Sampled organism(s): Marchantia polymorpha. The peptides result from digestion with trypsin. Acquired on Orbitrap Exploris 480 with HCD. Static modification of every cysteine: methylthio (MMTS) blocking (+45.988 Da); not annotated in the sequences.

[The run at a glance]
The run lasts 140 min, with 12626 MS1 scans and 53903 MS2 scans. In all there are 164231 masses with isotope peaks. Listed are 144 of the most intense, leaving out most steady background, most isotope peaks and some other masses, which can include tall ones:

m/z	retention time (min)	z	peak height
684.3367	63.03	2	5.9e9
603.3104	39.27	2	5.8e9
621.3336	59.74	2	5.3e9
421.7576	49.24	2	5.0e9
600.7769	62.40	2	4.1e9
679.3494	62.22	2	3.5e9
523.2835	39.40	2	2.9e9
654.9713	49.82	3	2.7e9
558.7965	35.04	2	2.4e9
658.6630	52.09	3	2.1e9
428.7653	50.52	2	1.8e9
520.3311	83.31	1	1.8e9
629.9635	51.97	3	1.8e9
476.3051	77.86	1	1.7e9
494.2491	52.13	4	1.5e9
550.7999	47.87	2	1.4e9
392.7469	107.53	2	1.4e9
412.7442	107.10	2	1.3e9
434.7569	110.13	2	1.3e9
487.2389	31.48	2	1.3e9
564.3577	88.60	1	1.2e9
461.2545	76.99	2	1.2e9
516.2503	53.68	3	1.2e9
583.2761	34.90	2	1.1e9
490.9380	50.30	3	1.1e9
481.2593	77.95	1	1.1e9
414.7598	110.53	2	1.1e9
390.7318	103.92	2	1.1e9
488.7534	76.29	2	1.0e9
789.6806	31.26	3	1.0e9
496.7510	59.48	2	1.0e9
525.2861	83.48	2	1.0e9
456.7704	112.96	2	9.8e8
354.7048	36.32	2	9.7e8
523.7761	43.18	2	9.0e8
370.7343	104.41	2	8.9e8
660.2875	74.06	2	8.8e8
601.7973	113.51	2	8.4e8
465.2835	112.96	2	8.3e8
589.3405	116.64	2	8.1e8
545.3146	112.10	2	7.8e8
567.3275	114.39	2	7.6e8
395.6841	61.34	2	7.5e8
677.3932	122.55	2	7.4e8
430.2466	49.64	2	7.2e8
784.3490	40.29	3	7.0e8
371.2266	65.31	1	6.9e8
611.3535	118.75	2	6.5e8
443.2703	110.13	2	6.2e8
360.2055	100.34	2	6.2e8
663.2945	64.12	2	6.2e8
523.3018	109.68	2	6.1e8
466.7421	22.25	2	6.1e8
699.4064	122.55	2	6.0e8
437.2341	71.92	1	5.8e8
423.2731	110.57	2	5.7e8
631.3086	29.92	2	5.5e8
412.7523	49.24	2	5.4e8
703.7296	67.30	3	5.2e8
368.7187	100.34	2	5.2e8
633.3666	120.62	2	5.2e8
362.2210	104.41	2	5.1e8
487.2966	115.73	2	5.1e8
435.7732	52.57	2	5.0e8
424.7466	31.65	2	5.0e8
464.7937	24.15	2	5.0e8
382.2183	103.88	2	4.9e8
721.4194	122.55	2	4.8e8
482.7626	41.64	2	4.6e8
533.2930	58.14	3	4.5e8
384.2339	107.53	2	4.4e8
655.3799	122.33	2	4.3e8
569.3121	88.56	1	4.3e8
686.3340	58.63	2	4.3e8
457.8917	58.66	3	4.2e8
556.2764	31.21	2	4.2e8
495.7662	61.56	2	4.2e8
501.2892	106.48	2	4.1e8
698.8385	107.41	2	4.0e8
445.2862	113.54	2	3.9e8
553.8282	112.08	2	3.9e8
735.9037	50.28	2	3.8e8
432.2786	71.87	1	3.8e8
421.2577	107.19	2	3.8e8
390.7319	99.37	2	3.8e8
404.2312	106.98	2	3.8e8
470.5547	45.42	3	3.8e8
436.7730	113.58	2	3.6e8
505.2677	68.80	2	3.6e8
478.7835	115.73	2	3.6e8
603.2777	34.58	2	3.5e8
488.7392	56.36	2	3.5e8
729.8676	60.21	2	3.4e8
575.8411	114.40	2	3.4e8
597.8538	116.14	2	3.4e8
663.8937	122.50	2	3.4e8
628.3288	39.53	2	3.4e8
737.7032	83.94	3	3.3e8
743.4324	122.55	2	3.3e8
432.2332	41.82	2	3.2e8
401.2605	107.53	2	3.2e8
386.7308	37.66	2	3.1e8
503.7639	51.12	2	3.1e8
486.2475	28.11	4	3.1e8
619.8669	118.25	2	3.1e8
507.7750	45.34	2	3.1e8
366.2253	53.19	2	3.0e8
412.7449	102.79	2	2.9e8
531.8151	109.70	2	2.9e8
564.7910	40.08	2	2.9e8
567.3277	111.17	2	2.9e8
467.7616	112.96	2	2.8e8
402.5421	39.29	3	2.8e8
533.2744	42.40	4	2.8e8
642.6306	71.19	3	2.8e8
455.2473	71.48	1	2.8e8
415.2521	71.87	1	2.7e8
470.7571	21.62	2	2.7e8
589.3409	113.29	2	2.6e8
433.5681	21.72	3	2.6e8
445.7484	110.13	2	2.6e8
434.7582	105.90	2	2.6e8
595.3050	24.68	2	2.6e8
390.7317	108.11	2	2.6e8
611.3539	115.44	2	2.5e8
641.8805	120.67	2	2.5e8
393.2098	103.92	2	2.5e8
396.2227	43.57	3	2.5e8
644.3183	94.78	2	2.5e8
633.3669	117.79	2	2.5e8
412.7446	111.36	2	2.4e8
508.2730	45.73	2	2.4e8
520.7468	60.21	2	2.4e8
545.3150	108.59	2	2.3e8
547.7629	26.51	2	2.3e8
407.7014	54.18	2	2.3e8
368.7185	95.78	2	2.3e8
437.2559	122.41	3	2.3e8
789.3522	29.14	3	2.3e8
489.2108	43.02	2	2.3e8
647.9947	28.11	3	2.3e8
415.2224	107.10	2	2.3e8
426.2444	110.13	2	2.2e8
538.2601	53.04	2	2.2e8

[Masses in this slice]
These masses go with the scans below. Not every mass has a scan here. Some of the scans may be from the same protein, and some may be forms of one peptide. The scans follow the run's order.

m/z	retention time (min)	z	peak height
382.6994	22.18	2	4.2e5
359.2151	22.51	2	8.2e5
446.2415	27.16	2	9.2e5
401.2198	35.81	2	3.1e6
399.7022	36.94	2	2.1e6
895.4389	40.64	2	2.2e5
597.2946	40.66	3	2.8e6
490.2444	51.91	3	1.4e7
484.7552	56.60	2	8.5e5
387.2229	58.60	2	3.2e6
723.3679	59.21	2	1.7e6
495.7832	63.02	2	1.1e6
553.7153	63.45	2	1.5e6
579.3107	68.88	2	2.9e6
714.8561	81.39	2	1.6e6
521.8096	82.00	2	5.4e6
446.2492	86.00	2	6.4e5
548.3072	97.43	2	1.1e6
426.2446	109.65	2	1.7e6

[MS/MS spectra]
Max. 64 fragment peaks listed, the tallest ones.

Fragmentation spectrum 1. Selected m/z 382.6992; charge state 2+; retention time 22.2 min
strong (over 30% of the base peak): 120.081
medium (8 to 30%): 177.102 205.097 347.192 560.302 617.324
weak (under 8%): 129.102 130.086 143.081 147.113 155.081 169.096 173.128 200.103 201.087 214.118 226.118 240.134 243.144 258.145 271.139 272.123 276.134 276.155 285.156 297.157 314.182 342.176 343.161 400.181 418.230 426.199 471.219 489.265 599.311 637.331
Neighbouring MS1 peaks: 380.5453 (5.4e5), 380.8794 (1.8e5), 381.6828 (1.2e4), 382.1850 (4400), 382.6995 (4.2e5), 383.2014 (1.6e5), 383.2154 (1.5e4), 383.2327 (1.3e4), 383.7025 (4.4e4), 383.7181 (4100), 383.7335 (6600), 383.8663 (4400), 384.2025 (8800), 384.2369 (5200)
ID: FGAAAAEK [0.99]
Protein: Aldehyde dehydrogenase domain-containing protein (AXG93_3825s1230, A0A176W9A7)
Annotation: 120.081 (Imm-F), 617.324 (y7), 205.097 (b2), 177.102 (a2), 560.302 (y6), 347.192 (y3), 489.265 (y5), 418.230 (y4), 271.139 (GAAA internal), 147.113 (y1), 129.102 (y1-H2O), 258.145 (y2-H2O), 276.155 (y2), 214.118 (AAA internal), 143.081 (AA internal), 276.134 (b3), 200.103 (GAA internal), 130.086 (y1-NH3), 343.161 (AAAE internal), 272.123 (AAE internal), 285.156 (AAAA internal), 201.087 (AE internal), 599.311 (y7-H2O)

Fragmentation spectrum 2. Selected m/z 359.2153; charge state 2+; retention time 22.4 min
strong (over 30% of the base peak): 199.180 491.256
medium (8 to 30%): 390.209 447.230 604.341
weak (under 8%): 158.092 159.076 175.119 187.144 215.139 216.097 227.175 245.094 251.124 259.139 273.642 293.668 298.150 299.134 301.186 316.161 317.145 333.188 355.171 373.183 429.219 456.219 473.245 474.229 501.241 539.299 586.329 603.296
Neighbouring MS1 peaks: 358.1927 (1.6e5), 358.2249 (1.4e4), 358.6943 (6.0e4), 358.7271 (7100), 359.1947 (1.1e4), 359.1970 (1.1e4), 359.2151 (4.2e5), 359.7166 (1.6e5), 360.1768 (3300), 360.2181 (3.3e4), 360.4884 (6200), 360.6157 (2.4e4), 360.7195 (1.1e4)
ID: LITGGTR [0.98]
Protein: Aldehyde dehydrogenase domain-containing protein (AXG93_3825s1230, A0A176W9A7)
Annotation: 491.256 (y5), 199.180 (a2), 390.209 (y4), 604.341 (y6), 227.175 (b2), 175.119 (y1), 474.229 (y5-NH3), 158.092 (y1-NH3), 586.329 (y6-H2O), 259.139 (y2-NH3), 473.245 (y5-H2O), 316.161 (y3-NH3), 159.076 (TG internal), 293.668 (y6-H2O(2+)), 333.188 (y3), 373.183 (y4-NH3), 216.097 (TGG internal), 317.145 (TGGT internal), 215.139 (IT internal), 187.144 (IT-CO internal)

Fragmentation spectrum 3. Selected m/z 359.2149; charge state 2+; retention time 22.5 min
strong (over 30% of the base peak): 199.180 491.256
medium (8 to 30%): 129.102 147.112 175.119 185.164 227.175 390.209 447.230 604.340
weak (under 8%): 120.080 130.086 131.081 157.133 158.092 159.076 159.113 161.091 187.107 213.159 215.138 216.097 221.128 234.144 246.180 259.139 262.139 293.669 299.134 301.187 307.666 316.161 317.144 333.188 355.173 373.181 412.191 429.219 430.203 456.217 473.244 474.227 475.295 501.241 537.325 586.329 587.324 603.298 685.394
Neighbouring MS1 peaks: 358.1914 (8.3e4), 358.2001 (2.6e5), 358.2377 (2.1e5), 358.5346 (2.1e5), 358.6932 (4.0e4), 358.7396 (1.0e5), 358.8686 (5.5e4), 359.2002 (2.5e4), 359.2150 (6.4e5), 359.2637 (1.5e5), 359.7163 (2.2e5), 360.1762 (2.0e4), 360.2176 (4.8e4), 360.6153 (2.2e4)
Same precursor as scan 2 and at about the same time. Shared peaks include scan 2's b2, y1, y3, y4, y5 and y6.
ID: LITGGTR [0.99]
Protein: Aldehyde dehydrogenase domain-containing protein (AXG93_3825s1230, A0A176W9A7)
Annotation: 491.256 (y5), 199.180 (a2), 390.209 (y4), 604.340 (y6), 227.175 (b2), 175.119 (y1), 474.227 (y5-NH3), 316.161 (y3-NH3), 586.329 (y6-H2O), 158.092 (y1-NH3), 259.139 (y2-NH3), 333.188 (y3), 159.076 (TG internal), 373.181 (y4-NH3), 473.244 (y5-H2O), 293.669 (y6-H2O(2+)), 215.138 (IT internal), 216.097 (TGG internal), 131.081 (TG-CO internal), 317.144 (TGGT internal)

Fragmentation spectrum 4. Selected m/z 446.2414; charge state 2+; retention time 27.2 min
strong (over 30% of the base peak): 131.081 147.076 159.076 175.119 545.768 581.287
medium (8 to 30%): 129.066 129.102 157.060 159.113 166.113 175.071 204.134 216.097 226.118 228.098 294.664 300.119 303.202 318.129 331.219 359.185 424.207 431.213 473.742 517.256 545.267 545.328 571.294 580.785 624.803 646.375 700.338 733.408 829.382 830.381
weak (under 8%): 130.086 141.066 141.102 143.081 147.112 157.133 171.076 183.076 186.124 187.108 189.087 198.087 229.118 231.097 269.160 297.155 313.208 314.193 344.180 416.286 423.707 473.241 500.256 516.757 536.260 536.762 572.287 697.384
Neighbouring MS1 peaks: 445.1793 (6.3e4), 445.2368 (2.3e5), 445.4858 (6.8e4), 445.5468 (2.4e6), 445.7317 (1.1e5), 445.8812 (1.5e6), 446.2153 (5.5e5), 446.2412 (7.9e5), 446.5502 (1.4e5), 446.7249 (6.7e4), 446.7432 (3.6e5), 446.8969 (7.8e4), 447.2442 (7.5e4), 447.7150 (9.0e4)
ID: SASTEIVGK [0.99]
Protein: D-3-phosphoglycerate dehydrogenase (AXG93_1333s1150, A0A176WQX5)
Annotation: 131.081 (a2), 159.076 (b2), 733.408 (y7), 204.134 (y2), 303.202 (y3), 318.129 (STE internal), 228.098 (b3-H2O), 431.213 (STEI internal), 129.102 (y1-H2O), 300.119 (STE-H2O internal), 545.328 (y5), 646.375 (y6), 147.112 (y1), 416.286 (y4), 187.108 (y2-NH3), 130.086 (y1-NH3), 186.124 (y2-H2O), 344.180 (TEI internal), 141.066 (b2-H2O)

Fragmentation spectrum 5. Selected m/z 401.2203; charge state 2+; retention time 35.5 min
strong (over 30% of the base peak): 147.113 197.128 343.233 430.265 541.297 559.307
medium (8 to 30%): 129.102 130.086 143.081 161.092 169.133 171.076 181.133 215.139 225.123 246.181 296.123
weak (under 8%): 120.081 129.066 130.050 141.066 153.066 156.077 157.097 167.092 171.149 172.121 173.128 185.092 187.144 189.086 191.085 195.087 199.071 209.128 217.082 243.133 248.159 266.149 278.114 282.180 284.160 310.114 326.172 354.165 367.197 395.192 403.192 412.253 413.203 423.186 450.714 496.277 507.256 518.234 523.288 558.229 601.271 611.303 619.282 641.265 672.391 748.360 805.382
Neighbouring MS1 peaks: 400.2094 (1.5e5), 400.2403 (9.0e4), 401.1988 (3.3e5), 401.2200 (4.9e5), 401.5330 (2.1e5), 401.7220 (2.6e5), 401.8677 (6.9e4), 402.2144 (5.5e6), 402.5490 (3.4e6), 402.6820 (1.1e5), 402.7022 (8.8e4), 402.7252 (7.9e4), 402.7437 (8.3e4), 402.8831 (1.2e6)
ID: ELESPVK [0.99]
Protein: Aldehyde dehydrogenase domain-containing protein (AXG93_3825s1230, A0A176W9A7)
Annotation: 197.128 (PV internal), 343.233 (y3), 147.113 (y1), 430.265 (y4), 559.307 (y5), 541.297 (y5-H2O), 215.139 (a2), 129.102 (y1-H2O), 130.086 (y1-NH3), 169.133 (PV-CO internal), 225.123 (b2-H2O), 246.181 (y2), 185.092 (SP internal), 199.071 (ES-H2O internal), 189.086 (ES-CO internal), 284.160 (SPV internal), 157.097 (SP-CO internal), 354.165 (b3-H2O), 672.391 (y6), 412.253 (y4-H2O), 217.082 (ES internal), 266.149 (SPV-H2O internal), 243.133 (b2), 413.203 (ESPV internal)

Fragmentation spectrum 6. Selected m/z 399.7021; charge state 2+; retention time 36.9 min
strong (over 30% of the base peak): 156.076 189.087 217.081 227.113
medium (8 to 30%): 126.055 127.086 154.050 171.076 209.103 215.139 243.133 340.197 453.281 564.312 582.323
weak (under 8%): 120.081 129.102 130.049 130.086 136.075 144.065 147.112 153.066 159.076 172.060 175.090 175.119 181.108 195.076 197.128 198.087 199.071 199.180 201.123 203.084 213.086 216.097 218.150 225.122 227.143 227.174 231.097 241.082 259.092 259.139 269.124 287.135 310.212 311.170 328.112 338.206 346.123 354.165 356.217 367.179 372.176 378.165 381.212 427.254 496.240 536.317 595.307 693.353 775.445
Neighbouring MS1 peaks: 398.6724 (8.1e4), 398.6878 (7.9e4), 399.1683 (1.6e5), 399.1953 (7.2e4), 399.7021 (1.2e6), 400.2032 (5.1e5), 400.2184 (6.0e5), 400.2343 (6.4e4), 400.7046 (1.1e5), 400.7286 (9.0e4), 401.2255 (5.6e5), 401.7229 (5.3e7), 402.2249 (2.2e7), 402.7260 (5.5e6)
ID: SEELIAH [0.98]
Protein: Aldehyde dehydrogenase domain-containing protein (AXG93_3825s1230, A0A176W9A7)
Annotation: 156.076 (y1), 189.087 (a2), 227.113 (y2), 217.081 (b2), 243.133 (EL internal), 340.197 (y3), 582.323 (y5), 453.281 (y4), 209.103 (y2-H2O), 564.312 (y5-H2O), 215.139 (EL-CO internal), 346.123 (b3), 356.217 (ELI internal), 338.206 (ELI-H2O internal), 199.180 (LI-CO internal), 259.092 (EE internal), 241.082 (EE-H2O internal), 227.174 (LI internal), 693.353 (y6-H2O), 227.143 (y4(2+)), 199.071 (b2-H2O), 328.112 (b3-H2O), 372.176 (EEL internal), 427.254 (ELIA internal), 354.165 (EEL-H2O internal), 231.097 (EE-CO internal), 225.122 (EL-H2O internal)

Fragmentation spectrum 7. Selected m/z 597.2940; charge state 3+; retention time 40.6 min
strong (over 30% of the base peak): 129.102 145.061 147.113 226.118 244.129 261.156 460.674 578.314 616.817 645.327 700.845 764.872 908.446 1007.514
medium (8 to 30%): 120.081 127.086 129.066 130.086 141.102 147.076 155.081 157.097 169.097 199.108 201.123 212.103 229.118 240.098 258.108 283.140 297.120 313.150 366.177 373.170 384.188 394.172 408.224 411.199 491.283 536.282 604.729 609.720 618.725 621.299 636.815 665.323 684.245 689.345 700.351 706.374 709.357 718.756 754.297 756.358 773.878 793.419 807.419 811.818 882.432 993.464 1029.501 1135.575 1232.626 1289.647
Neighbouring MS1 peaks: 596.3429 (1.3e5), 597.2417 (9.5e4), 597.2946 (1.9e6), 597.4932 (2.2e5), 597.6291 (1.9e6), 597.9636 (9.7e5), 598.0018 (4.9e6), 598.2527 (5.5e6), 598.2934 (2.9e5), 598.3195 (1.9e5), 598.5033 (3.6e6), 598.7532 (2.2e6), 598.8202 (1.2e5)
ID: SGVEQGPQVDKEQFNK [0.99]
Protein: Aldehyde dehydrogenase domain-containing protein (AXG93_3825s1230, A0A176W9A7)
Annotation: 129.102 (y1-H2O), 645.327 (y11(2+)), 244.129 (b3), 700.845 (y12-NH3(2+)), 908.446 (y7), 147.113 (y1), 226.118 (b3-H2O), 616.817 (y10(2+)), 145.061 (b2), 764.872 (y13-H2O(2+)), 1007.514 (y8), 261.156 (y2), 283.140 (QGP internal), 773.878 (y13(2+)), 130.086 (y1-NH3), 240.098 (EQ-H2O internal), 793.419 (y6), 408.224 (y3), 756.358 (b14-H2O(2+)), 700.351 (y12-H2O(2+)), 201.123 (VE-CO internal), 229.118 (VE internal), 1289.647 (y11), 665.323 (y5), 120.081 (Imm-F), 709.357 (y12(2+)), 157.097 (GV internal), 536.282 (y4), 1232.626 (y10), 127.086 (GP-CO internal), 258.108 (EQ internal), 373.170 (b4), 155.081 (GP internal), 882.432 (b9), 1135.575 (y9), 411.199 (QGPQ internal), 636.815 (y11-NH3(2+))

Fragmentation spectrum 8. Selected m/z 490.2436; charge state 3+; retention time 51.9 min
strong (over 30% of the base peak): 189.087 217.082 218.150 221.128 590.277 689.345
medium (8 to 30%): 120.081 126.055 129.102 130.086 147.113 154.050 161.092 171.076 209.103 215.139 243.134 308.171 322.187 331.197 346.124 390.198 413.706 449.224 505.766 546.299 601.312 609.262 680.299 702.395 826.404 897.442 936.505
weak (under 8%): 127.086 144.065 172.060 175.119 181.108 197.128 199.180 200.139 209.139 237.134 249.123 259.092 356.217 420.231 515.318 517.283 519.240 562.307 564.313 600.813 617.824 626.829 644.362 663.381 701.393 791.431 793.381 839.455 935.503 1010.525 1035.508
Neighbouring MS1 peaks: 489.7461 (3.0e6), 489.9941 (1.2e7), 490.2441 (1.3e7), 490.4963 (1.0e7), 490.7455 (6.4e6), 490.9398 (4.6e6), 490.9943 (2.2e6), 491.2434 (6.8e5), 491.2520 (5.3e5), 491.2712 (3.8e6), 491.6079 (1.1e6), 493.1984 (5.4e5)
Against scan 6, this peptide measures about 670.32 Da heavier. The peaks in common include scan 6's b2 and b3. Shifted by that mass, divided by the ion's charge: scan 6's y1 to 826.404 (y8 here), y2 to 897.442 (y9 here), y3 to 1010.525 (y10 here), y4(2+) to 562.307 (y11(2+) here).
ID: SEELIAHVAEGDAK [0.90]
Protein: Aldehyde dehydrogenase domain-containing protein (AXG93_3825s1230, A0A176W9A7)
Annotation: 189.087 (a2), 217.082 (b2), 218.150 (y2), 590.277 (y6), 689.345 (y7), 897.442 (y9), 129.102 (y1-H2O), 147.113 (y1), 413.706 (y8(2+)), 826.404 (y8), 215.139 (EL-CO internal), 449.224 (y9(2+)), 243.134 (EL internal), 209.103 (AH internal), 130.086 (y1-NH3), 505.766 (y10(2+)), 346.124 (b3), 322.187 (IAH internal), 308.171 (AHV internal), 390.198 (y4), 237.134 (HV internal), 519.240 (y5), 1010.525 (y10), 617.824 (y12-H2O(2+)), 259.092 (EE internal), 626.829 (y12(2+)), 209.139 (HV-CO internal), 562.307 (y11(2+)), 200.139 (y2-H2O), 181.108 (AH-CO internal), 356.217 (ELI internal)
Likely interfering peptide: TSFEALPSK [z=2] - 331.197 (y3), 515.318 (y5), 644.362 (y6), 791.431 (y7)

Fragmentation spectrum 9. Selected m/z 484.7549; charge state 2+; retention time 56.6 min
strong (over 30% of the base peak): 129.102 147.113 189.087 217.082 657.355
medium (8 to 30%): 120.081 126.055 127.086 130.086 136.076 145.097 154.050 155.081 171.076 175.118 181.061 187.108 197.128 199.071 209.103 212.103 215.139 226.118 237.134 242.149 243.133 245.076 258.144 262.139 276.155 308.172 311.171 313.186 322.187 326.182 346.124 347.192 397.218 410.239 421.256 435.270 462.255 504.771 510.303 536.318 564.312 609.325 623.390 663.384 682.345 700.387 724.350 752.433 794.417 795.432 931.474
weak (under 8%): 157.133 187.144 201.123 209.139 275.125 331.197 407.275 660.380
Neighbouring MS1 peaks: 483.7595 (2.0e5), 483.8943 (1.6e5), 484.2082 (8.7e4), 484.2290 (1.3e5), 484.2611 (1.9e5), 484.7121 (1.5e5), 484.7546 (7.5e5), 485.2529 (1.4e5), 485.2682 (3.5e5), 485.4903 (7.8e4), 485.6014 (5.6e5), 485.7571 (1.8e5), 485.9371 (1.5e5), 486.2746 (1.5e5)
Against scan 6, this peptide measures about 170.11 Da heavier. Shared peaks include that scan's b2 and b3. Shifted by that mass: scan 6's y1 to 326.182 (y3 here), y2 to 397.218 (y4 here), y3 to 510.303 (y5 here), y4 to 623.390 (y6 here), y5 to 752.433 (y7 here).
ID: SEELIAHVA [0.99]
Protein: Aldehyde dehydrogenase domain-containing protein (AXG93_3825s1230, A0A176W9A7)
Annotation: 189.087 (a2), 217.082 (b2), 326.182 (y3), 322.187 (IAH internal), 397.218 (y4), 346.124 (b3), 308.172 (y3-H2O), 199.071 (b2-H2O), 510.303 (y5), 752.433 (y7), 421.256 (IAHV internal), 623.390 (y6), 435.270 (LIAH internal)

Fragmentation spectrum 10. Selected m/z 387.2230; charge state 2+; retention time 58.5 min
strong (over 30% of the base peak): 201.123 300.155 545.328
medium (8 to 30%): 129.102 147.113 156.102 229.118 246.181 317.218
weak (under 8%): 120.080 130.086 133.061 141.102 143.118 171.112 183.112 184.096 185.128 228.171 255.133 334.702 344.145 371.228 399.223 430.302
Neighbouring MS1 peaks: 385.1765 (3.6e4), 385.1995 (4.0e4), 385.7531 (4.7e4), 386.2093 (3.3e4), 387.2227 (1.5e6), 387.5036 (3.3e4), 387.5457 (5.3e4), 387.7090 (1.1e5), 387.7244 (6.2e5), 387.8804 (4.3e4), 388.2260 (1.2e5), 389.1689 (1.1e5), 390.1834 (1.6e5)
ID: DIDLAVK [0.99]
Protein: Aldehyde dehydrogenase domain-containing protein (AXG93_3825s1230, A0A176W9A7)
Annotation: 201.123 (a2), 545.328 (y5), 300.155 (DLA internal), 229.118 (b2), 147.113 (y1), 246.181 (y2), 317.218 (y3), 129.102 (y1-H2O), 430.302 (y4), 130.086 (y1-NH3), 399.223 (DLAV internal), 143.118 (AV-CO internal), 344.145 (b3), 185.128 (LA internal), 228.171 (y2-H2O), 171.112 (AV internal)

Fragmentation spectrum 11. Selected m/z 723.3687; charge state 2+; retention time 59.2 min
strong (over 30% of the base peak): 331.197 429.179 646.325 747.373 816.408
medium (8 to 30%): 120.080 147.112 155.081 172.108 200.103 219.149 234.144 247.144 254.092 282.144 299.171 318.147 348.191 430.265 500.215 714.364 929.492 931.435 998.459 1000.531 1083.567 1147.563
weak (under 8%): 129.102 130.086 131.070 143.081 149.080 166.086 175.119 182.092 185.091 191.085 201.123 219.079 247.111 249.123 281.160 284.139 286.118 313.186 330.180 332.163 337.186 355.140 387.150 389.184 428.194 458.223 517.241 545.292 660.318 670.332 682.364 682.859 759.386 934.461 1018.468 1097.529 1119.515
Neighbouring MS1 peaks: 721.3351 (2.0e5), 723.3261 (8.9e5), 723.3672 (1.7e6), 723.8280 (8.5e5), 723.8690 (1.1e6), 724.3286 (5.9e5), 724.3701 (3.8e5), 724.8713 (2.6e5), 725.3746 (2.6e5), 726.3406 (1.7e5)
ID: QAVM[Oxidation]AIGVDDVPSK [0.99]
Protein: D-3-phosphoglycerate dehydrogenase (AXG93_1333s1150, A0A176WQX5)
Annotation: 331.197 (y3), 816.408 (y8), 429.179 (b4-NH3), 200.103 (b2), 1000.531 (y10), 430.265 (y4), 929.492 (y9), 500.215 (b5-NH3), 234.144 (y2), 172.108 (a2), 299.171 (b3), 998.459 (b10-H2O), 282.144 (b3-NH3), 318.147 (AVM[Oxidation] internal), 714.364 (p-H2O(2+)), 147.112 (y1), 1147.563 (y11), 1083.567 (y11-CH4SO), 660.318 (y6), 182.092 (b2-H2O), 129.102 (y1-H2O), 313.186 (y3-H2O), 219.079 (M[Oxidation]A internal), 1097.529 (b11-H2O), 545.292 (y5), 387.150 (GVDD internal), 247.111 (VM[Oxidation] internal), 517.241 (b5), 185.091 (PS internal), 281.160 (b3-H2O), 332.163 (M[Oxidation]AI internal), 759.386 (y7), 428.194 (b4-H2O), 130.086 (y1-NH3), 389.184 (AVM[Oxidation]A internal), 191.085 (M[Oxidation]A-CO internal)

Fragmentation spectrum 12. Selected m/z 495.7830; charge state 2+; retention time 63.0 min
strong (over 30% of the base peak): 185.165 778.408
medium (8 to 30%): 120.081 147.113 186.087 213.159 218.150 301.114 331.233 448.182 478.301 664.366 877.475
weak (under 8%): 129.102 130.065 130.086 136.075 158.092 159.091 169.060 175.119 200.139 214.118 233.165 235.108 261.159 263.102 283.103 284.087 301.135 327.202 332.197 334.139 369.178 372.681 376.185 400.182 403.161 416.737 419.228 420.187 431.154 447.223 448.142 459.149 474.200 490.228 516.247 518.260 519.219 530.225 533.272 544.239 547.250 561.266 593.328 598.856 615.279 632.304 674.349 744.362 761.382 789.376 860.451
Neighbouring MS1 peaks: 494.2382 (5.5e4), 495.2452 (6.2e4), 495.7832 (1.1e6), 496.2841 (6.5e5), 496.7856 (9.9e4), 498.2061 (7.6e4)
ID: LVNADFIAK [0.99]
Protein: D-3-phosphoglycerate dehydrogenase (AXG93_1333s1150, A0A176WQX5)
Annotation: 185.165 (a2), 778.408 (y7), 448.182 (NADF internal), 186.087 (NA internal), 301.114 (NAD internal), 218.150 (y2), 213.159 (b2), 478.301 (y4), 331.233 (y3), 877.475 (y8), 120.081 (Imm-F), 664.366 (y6), 147.113 (y1), 593.328 (y5), 334.139 (ADF internal), 761.382 (y7-NH3), 129.102 (y1-H2O), 158.092 (NA-CO internal), 130.086 (y1-NH3), 376.185 (DFI internal), 447.223 (ADFI internal), 263.102 (DF internal), 200.139 (y2-H2O), 214.118 (VN internal), 327.202 (b3), 261.159 (FI internal), 233.165 (FI-CO internal), 860.451 (y8-NH3), 400.182 (VNAD internal), 332.197 (FIA internal), 235.108 (DF-CO internal)

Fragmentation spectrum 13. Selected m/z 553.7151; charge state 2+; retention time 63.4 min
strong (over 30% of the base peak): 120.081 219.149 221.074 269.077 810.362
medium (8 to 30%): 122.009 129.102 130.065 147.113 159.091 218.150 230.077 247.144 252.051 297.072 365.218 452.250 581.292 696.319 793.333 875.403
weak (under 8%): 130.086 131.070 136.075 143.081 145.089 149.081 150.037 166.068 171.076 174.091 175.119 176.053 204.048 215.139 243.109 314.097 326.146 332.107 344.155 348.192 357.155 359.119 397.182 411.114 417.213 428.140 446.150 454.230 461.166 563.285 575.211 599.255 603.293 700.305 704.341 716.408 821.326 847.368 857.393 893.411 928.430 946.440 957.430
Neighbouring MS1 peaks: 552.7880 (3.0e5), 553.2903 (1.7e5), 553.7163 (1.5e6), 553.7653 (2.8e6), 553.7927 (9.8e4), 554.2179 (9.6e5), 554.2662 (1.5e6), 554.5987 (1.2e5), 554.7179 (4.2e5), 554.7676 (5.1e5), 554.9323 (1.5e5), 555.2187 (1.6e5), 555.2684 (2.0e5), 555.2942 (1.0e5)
ID: CFNDESFAK [0.99]
Protein: D-3-phosphoglycerate dehydrogenase (AXG93_1333s1150, A0A176WQX5)
Annotation: 269.077 (a2), 120.081 (Imm-F), 810.362 (y7), 147.113 (y1), 452.250 (y4), 696.319 (y6), 218.150 (y2), 793.333 (y7-NH3), 122.009 (a1), 365.218 (y3), 581.292 (y5), 129.102 (y1-H2O), 230.077 (ND internal), 297.072 (b2), 130.086 (y1-NH3), 446.150 (NDES internal), 957.430 (y8), 348.192 (y3-NH3), 359.119 (NDE internal), 563.285 (y5-H2O), 411.114 (b3), 332.107 (DES internal), 314.097 (DES-H2O internal)

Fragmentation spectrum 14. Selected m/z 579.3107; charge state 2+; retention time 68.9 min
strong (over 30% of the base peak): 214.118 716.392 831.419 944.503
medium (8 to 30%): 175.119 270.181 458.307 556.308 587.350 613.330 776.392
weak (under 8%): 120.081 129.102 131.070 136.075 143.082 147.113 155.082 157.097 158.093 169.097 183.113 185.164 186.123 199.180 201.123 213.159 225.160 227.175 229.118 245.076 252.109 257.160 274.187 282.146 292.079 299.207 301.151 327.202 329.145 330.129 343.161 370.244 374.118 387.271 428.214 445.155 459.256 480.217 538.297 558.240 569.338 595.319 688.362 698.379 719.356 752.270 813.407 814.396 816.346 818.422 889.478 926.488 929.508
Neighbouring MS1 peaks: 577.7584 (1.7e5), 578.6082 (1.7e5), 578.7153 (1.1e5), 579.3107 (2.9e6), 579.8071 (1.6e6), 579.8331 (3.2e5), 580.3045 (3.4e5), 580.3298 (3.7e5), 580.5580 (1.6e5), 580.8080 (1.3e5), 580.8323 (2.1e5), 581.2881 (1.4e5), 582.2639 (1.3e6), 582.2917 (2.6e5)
ID: GGVIDEEALVR [0.99]
Protein: D-3-phosphoglycerate dehydrogenase (AXG93_1333s1150, A0A176WQX5)
Annotation: 831.419 (y7), 944.503 (y8), 214.118 (b3), 716.392 (y6), 587.350 (y5), 175.119 (y1), 458.307 (y4), 270.181 (GVI internal), 129.102 (GV-CO internal), 229.118 (ID internal), 186.123 (a3), 185.164 (VI-CO internal), 201.123 (ID-CO internal), 445.155 (DEEA internal), 274.187 (y2), 387.271 (y3), 299.207 (a4), 698.379 (y6-H2O), 157.097 (GV internal), 813.407 (y7-H2O), 257.160 (y2-NH3), 245.076 (DE internal), 370.244 (y3-NH3), 814.396 (y7-NH3), 374.118 (DEE internal), 213.159 (VI internal), 327.202 (b4), 330.129 (EEA internal), 926.488 (y8-H2O), 158.093 (y1-NH3), 569.338 (y5-H2O)

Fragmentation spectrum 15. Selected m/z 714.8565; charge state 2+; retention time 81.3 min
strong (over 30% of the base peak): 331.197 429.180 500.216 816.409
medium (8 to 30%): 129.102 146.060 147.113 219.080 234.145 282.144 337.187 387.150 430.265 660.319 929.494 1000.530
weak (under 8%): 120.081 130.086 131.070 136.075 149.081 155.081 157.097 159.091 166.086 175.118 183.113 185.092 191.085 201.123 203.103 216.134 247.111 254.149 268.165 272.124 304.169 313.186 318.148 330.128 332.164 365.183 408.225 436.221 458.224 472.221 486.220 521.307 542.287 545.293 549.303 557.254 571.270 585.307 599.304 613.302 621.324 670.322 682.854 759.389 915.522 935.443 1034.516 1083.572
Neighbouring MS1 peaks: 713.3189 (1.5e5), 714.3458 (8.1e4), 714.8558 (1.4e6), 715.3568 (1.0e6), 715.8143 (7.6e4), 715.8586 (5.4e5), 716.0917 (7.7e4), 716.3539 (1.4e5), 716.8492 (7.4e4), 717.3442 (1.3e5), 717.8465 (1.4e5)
Compared with scan 11, the neutral mass is about 17.02 Da lighter. Recurring here: scan 11's y3, y4, y5, y6, y7, y8, y9 and y10. Shifted by that mass: scan 11's b3 to 282.144, b5 to 500.216.
ID: [Gln->pyro-Glu]-QAVM[Oxidation]AIGVDDVPSK [0.99]
Protein: D-3-phosphoglycerate dehydrogenase (AXG93_1333s1150, A0A176WQX5)
Annotation: 331.197 (y3), 429.180 (b4), 816.409 (y8), 500.216 (b5), 282.144 (b3), 929.494 (y9), 430.265 (y4), 234.145 (y2), 219.080 (M[Oxidation]A internal), 1000.530 (y10), 147.113 (y1), 660.319 (y6), 387.150 (GVDD internal), 129.102 (y1-H2O), 313.186 (y3-H2O), 254.149 (a3), 545.293 (y5), 191.085 (M[Oxidation]A-CO internal), 332.164 (M[Oxidation]AI internal), 670.322 (b7), 318.148 (AVM[Oxidation] internal), 185.092 (PS internal), 613.302 (b6), 472.221 (a5), 157.097 (GV internal), 759.389 (y7), 549.303 (b6-CH4SO), 247.111 (VM[Oxidation] internal), 130.086 (y1-NH3), 216.134 (y2-H2O), 682.854 (p-CH4SO(2+)), 436.221 (b5-CH4SO), 585.307 (a6), 330.128 (VDD internal), 935.443 (b10-CH4SO), 365.183 (b4-CH4SO), 155.081 (a2), 1034.516 (b11-CH4SO), 1083.572 (y11-CH4SO), 272.124 (GVD internal)

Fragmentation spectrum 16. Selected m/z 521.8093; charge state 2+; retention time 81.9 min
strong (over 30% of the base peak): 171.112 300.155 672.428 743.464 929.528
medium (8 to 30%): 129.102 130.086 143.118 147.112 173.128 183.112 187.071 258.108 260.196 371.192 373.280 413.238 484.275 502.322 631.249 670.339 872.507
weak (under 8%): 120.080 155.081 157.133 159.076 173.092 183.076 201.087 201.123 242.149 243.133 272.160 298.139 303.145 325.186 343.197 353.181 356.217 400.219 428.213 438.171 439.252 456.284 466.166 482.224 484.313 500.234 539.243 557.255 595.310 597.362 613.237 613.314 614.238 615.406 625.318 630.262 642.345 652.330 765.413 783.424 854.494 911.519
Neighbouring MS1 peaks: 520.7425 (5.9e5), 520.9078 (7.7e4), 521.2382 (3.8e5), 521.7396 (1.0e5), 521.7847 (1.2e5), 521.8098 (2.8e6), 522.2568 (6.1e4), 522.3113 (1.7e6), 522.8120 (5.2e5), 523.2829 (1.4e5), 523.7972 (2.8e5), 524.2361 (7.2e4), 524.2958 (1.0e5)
ID: LGEAGLELLK [0.99]
Protein: D-3-phosphoglycerate dehydrogenase (AXG93_1333s1150, A0A176WQX5)
Annotation: 929.528 (y9), 171.112 (b2), 743.464 (y7), 672.428 (y6), 300.155 (b3), 143.118 (a2), 872.507 (y8), 147.112 (y1), 373.280 (y3), 502.322 (y4), 260.196 (y2), 371.192 (b4), 258.108 (GEA internal), 187.071 (GE internal), 413.238 (GLEL internal), 670.339 (b7), 129.102 (y1-H2O), 130.086 (y1-NH3), 353.181 (b4-H2O), 615.406 (y5), 243.133 (LE internal), 201.087 (EA internal), 854.494 (y8-H2O), 911.519 (y9-H2O), 159.076 (GE-CO internal), 652.330 (b7-H2O), 272.160 (a3), 783.424 (b8), 356.217 (LEL internal), 242.149 (AGL internal), 642.345 (a7), 343.197 (a4), 183.076 (EA-H2O internal), 484.313 (y4-H2O), 428.213 (b5), 765.413 (b8-H2O), 173.092 (EA-CO internal), 400.219 (a5)

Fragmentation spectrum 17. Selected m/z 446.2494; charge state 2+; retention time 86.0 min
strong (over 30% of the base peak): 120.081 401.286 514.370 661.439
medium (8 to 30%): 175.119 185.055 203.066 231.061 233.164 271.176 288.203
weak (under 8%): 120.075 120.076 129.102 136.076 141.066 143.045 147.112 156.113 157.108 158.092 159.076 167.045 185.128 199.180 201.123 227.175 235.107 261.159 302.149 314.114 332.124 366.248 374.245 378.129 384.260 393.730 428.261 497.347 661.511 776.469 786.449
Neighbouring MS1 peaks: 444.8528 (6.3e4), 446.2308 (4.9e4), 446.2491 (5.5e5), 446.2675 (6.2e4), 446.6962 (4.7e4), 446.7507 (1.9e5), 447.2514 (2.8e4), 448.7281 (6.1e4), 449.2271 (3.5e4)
ID: DDFIIIR [0.99]
Protein: Uncharacterized protein (Mp_3g13460, A0AAF6B0F1)
Annotation: 120.081 (Imm-F), 401.286 (y3), 514.370 (y4), 661.439 (y5), 175.119 (y1), 231.061 (b2), 203.066 (a2), 233.164 (FI-CO internal), 288.203 (y2), 271.176 (y2-NH3), 199.180 (II-CO internal), 378.129 (b3), 261.159 (FI internal), 227.175 (II internal), 384.260 (y3-NH3), 158.092 (y1-NH3), 776.469 (y6), 374.245 (FII internal), 497.347 (y4-NH3), 157.108 (y1-H2O)

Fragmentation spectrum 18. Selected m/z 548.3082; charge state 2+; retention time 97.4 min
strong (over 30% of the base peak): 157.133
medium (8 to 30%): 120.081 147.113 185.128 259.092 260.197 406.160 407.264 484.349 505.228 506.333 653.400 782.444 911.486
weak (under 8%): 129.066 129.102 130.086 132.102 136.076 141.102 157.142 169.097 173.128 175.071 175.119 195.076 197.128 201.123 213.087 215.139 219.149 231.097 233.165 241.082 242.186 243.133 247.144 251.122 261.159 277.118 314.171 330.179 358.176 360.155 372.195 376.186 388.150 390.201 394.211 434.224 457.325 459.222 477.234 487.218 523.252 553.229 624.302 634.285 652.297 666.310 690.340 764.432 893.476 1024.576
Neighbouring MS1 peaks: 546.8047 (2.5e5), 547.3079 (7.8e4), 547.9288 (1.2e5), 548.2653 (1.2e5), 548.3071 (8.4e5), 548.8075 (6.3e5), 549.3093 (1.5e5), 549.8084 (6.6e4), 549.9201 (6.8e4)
ID: AIEEFVFLK [0.99]
Protein: D-3-phosphoglycerate dehydrogenase (AXG93_1333s1150, A0A176WQX5)
Annotation: 157.133 (a2), 911.486 (y7), 407.264 (y3), 185.128 (b2), 120.081 (Imm-F), 406.160 (EEF internal), 147.113 (y1), 260.197 (y2), 782.444 (y6), 653.400 (y5), 505.228 (EEFV internal), 506.333 (y4), 259.092 (EE internal), 129.102 (y1-H2O), 388.150 (EEF-H2O internal), 130.086 (y1-NH3), 247.144 (FV internal), 893.476 (y7-H2O), 215.139 (IE-CO internal), 376.186 (EFV internal), 277.118 (EF internal), 233.165 (FL-CO internal), 243.133 (IE internal), 219.149 (FV-CO internal), 394.211 (FVF internal), 523.252 (EFVF internal), 241.082 (EE-H2O internal), 314.171 (b3), 242.186 (y2-H2O), 261.159 (FL internal), 764.432 (y6-H2O), 231.097 (EE-CO internal), 358.176 (EFV-H2O internal), 1024.576 (y8)

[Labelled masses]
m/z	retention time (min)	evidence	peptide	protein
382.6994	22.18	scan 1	FGAAAAEK	Aldehyde dehydrogenase domain-containing protein (A0A176W9A7)
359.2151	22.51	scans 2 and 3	LITGGTR	Aldehyde dehydrogenase domain-containing protein (A0A176W9A7)
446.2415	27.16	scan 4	SASTEIVGK	D-3-phosphoglycerate dehydrogenase (A0A176WQX5)
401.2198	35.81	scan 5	ELESPVK	Aldehyde dehydrogenase domain-containing protein (A0A176W9A7)
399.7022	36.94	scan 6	SEELIAH	Aldehyde dehydrogenase domain-containing protein (A0A176W9A7)
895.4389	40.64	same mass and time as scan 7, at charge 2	SGVEQGPQVDKEQFNK	Aldehyde dehydrogenase domain-containing protein (A0A176W9A7)
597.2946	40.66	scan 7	SGVEQGPQVDKEQFNK	Aldehyde dehydrogenase domain-containing protein (A0A176W9A7)
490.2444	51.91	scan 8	SEELIAHVAEGDAK	Aldehyde dehydrogenase domain-containing protein (A0A176W9A7)
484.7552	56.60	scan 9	SEELIAHVA	Aldehyde dehydrogenase domain-containing protein (A0A176W9A7)
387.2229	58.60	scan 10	DIDLAVK	Aldehyde dehydrogenase domain-containing protein (A0A176W9A7)
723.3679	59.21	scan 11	QAVM[Oxidation]AIGVDDVPSK	D-3-phosphoglycerate dehydrogenase (A0A176WQX5)
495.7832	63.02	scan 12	LVNADFIAK	D-3-phosphoglycerate dehydrogenase (A0A176WQX5)
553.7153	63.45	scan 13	CFNDESFAK	D-3-phosphoglycerate dehydrogenase (A0A176WQX5)
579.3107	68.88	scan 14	GGVIDEEALVR	D-3-phosphoglycerate dehydrogenase (A0A176WQX5)
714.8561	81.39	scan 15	[Gln->pyro-Glu]-QAVM[Oxidation]AIGVDDVPSK	D-3-phosphoglycerate dehydrogenase (A0A176WQX5)
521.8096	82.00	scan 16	LGEAGLELLK	D-3-phosphoglycerate dehydrogenase (A0A176WQX5)
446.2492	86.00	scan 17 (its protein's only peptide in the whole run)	DDFIIIR	Uncharacterized protein (A0AAF6B0F1) (rests on one peptide)
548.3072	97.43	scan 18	AIEEFVFLK	D-3-phosphoglycerate dehydrogenase (A0A176WQX5)
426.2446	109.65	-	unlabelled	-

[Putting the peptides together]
- Scans 1, 2, 3, 5, 6, 7, 8, 9 and 10: 8 peptides of Aldehyde dehydrogenase domain-containing protein (AXG93_3825s1230, A0A176W9A7). These scans cover residues 52-66, 98-118, 390-405 and 420-426 of its 554 residues.
- Scans 4, 11, 12, 13, 14, 15, 16 and 18: 7 peptides of D-3-phosphoglycerate dehydrogenase (AXG93_1333s1150, A0A176WQX5). These scans cover residues 81-89, 98-107, 299-307, 320-330, 477-485, 597-610 and 621-629 of its 630 residues.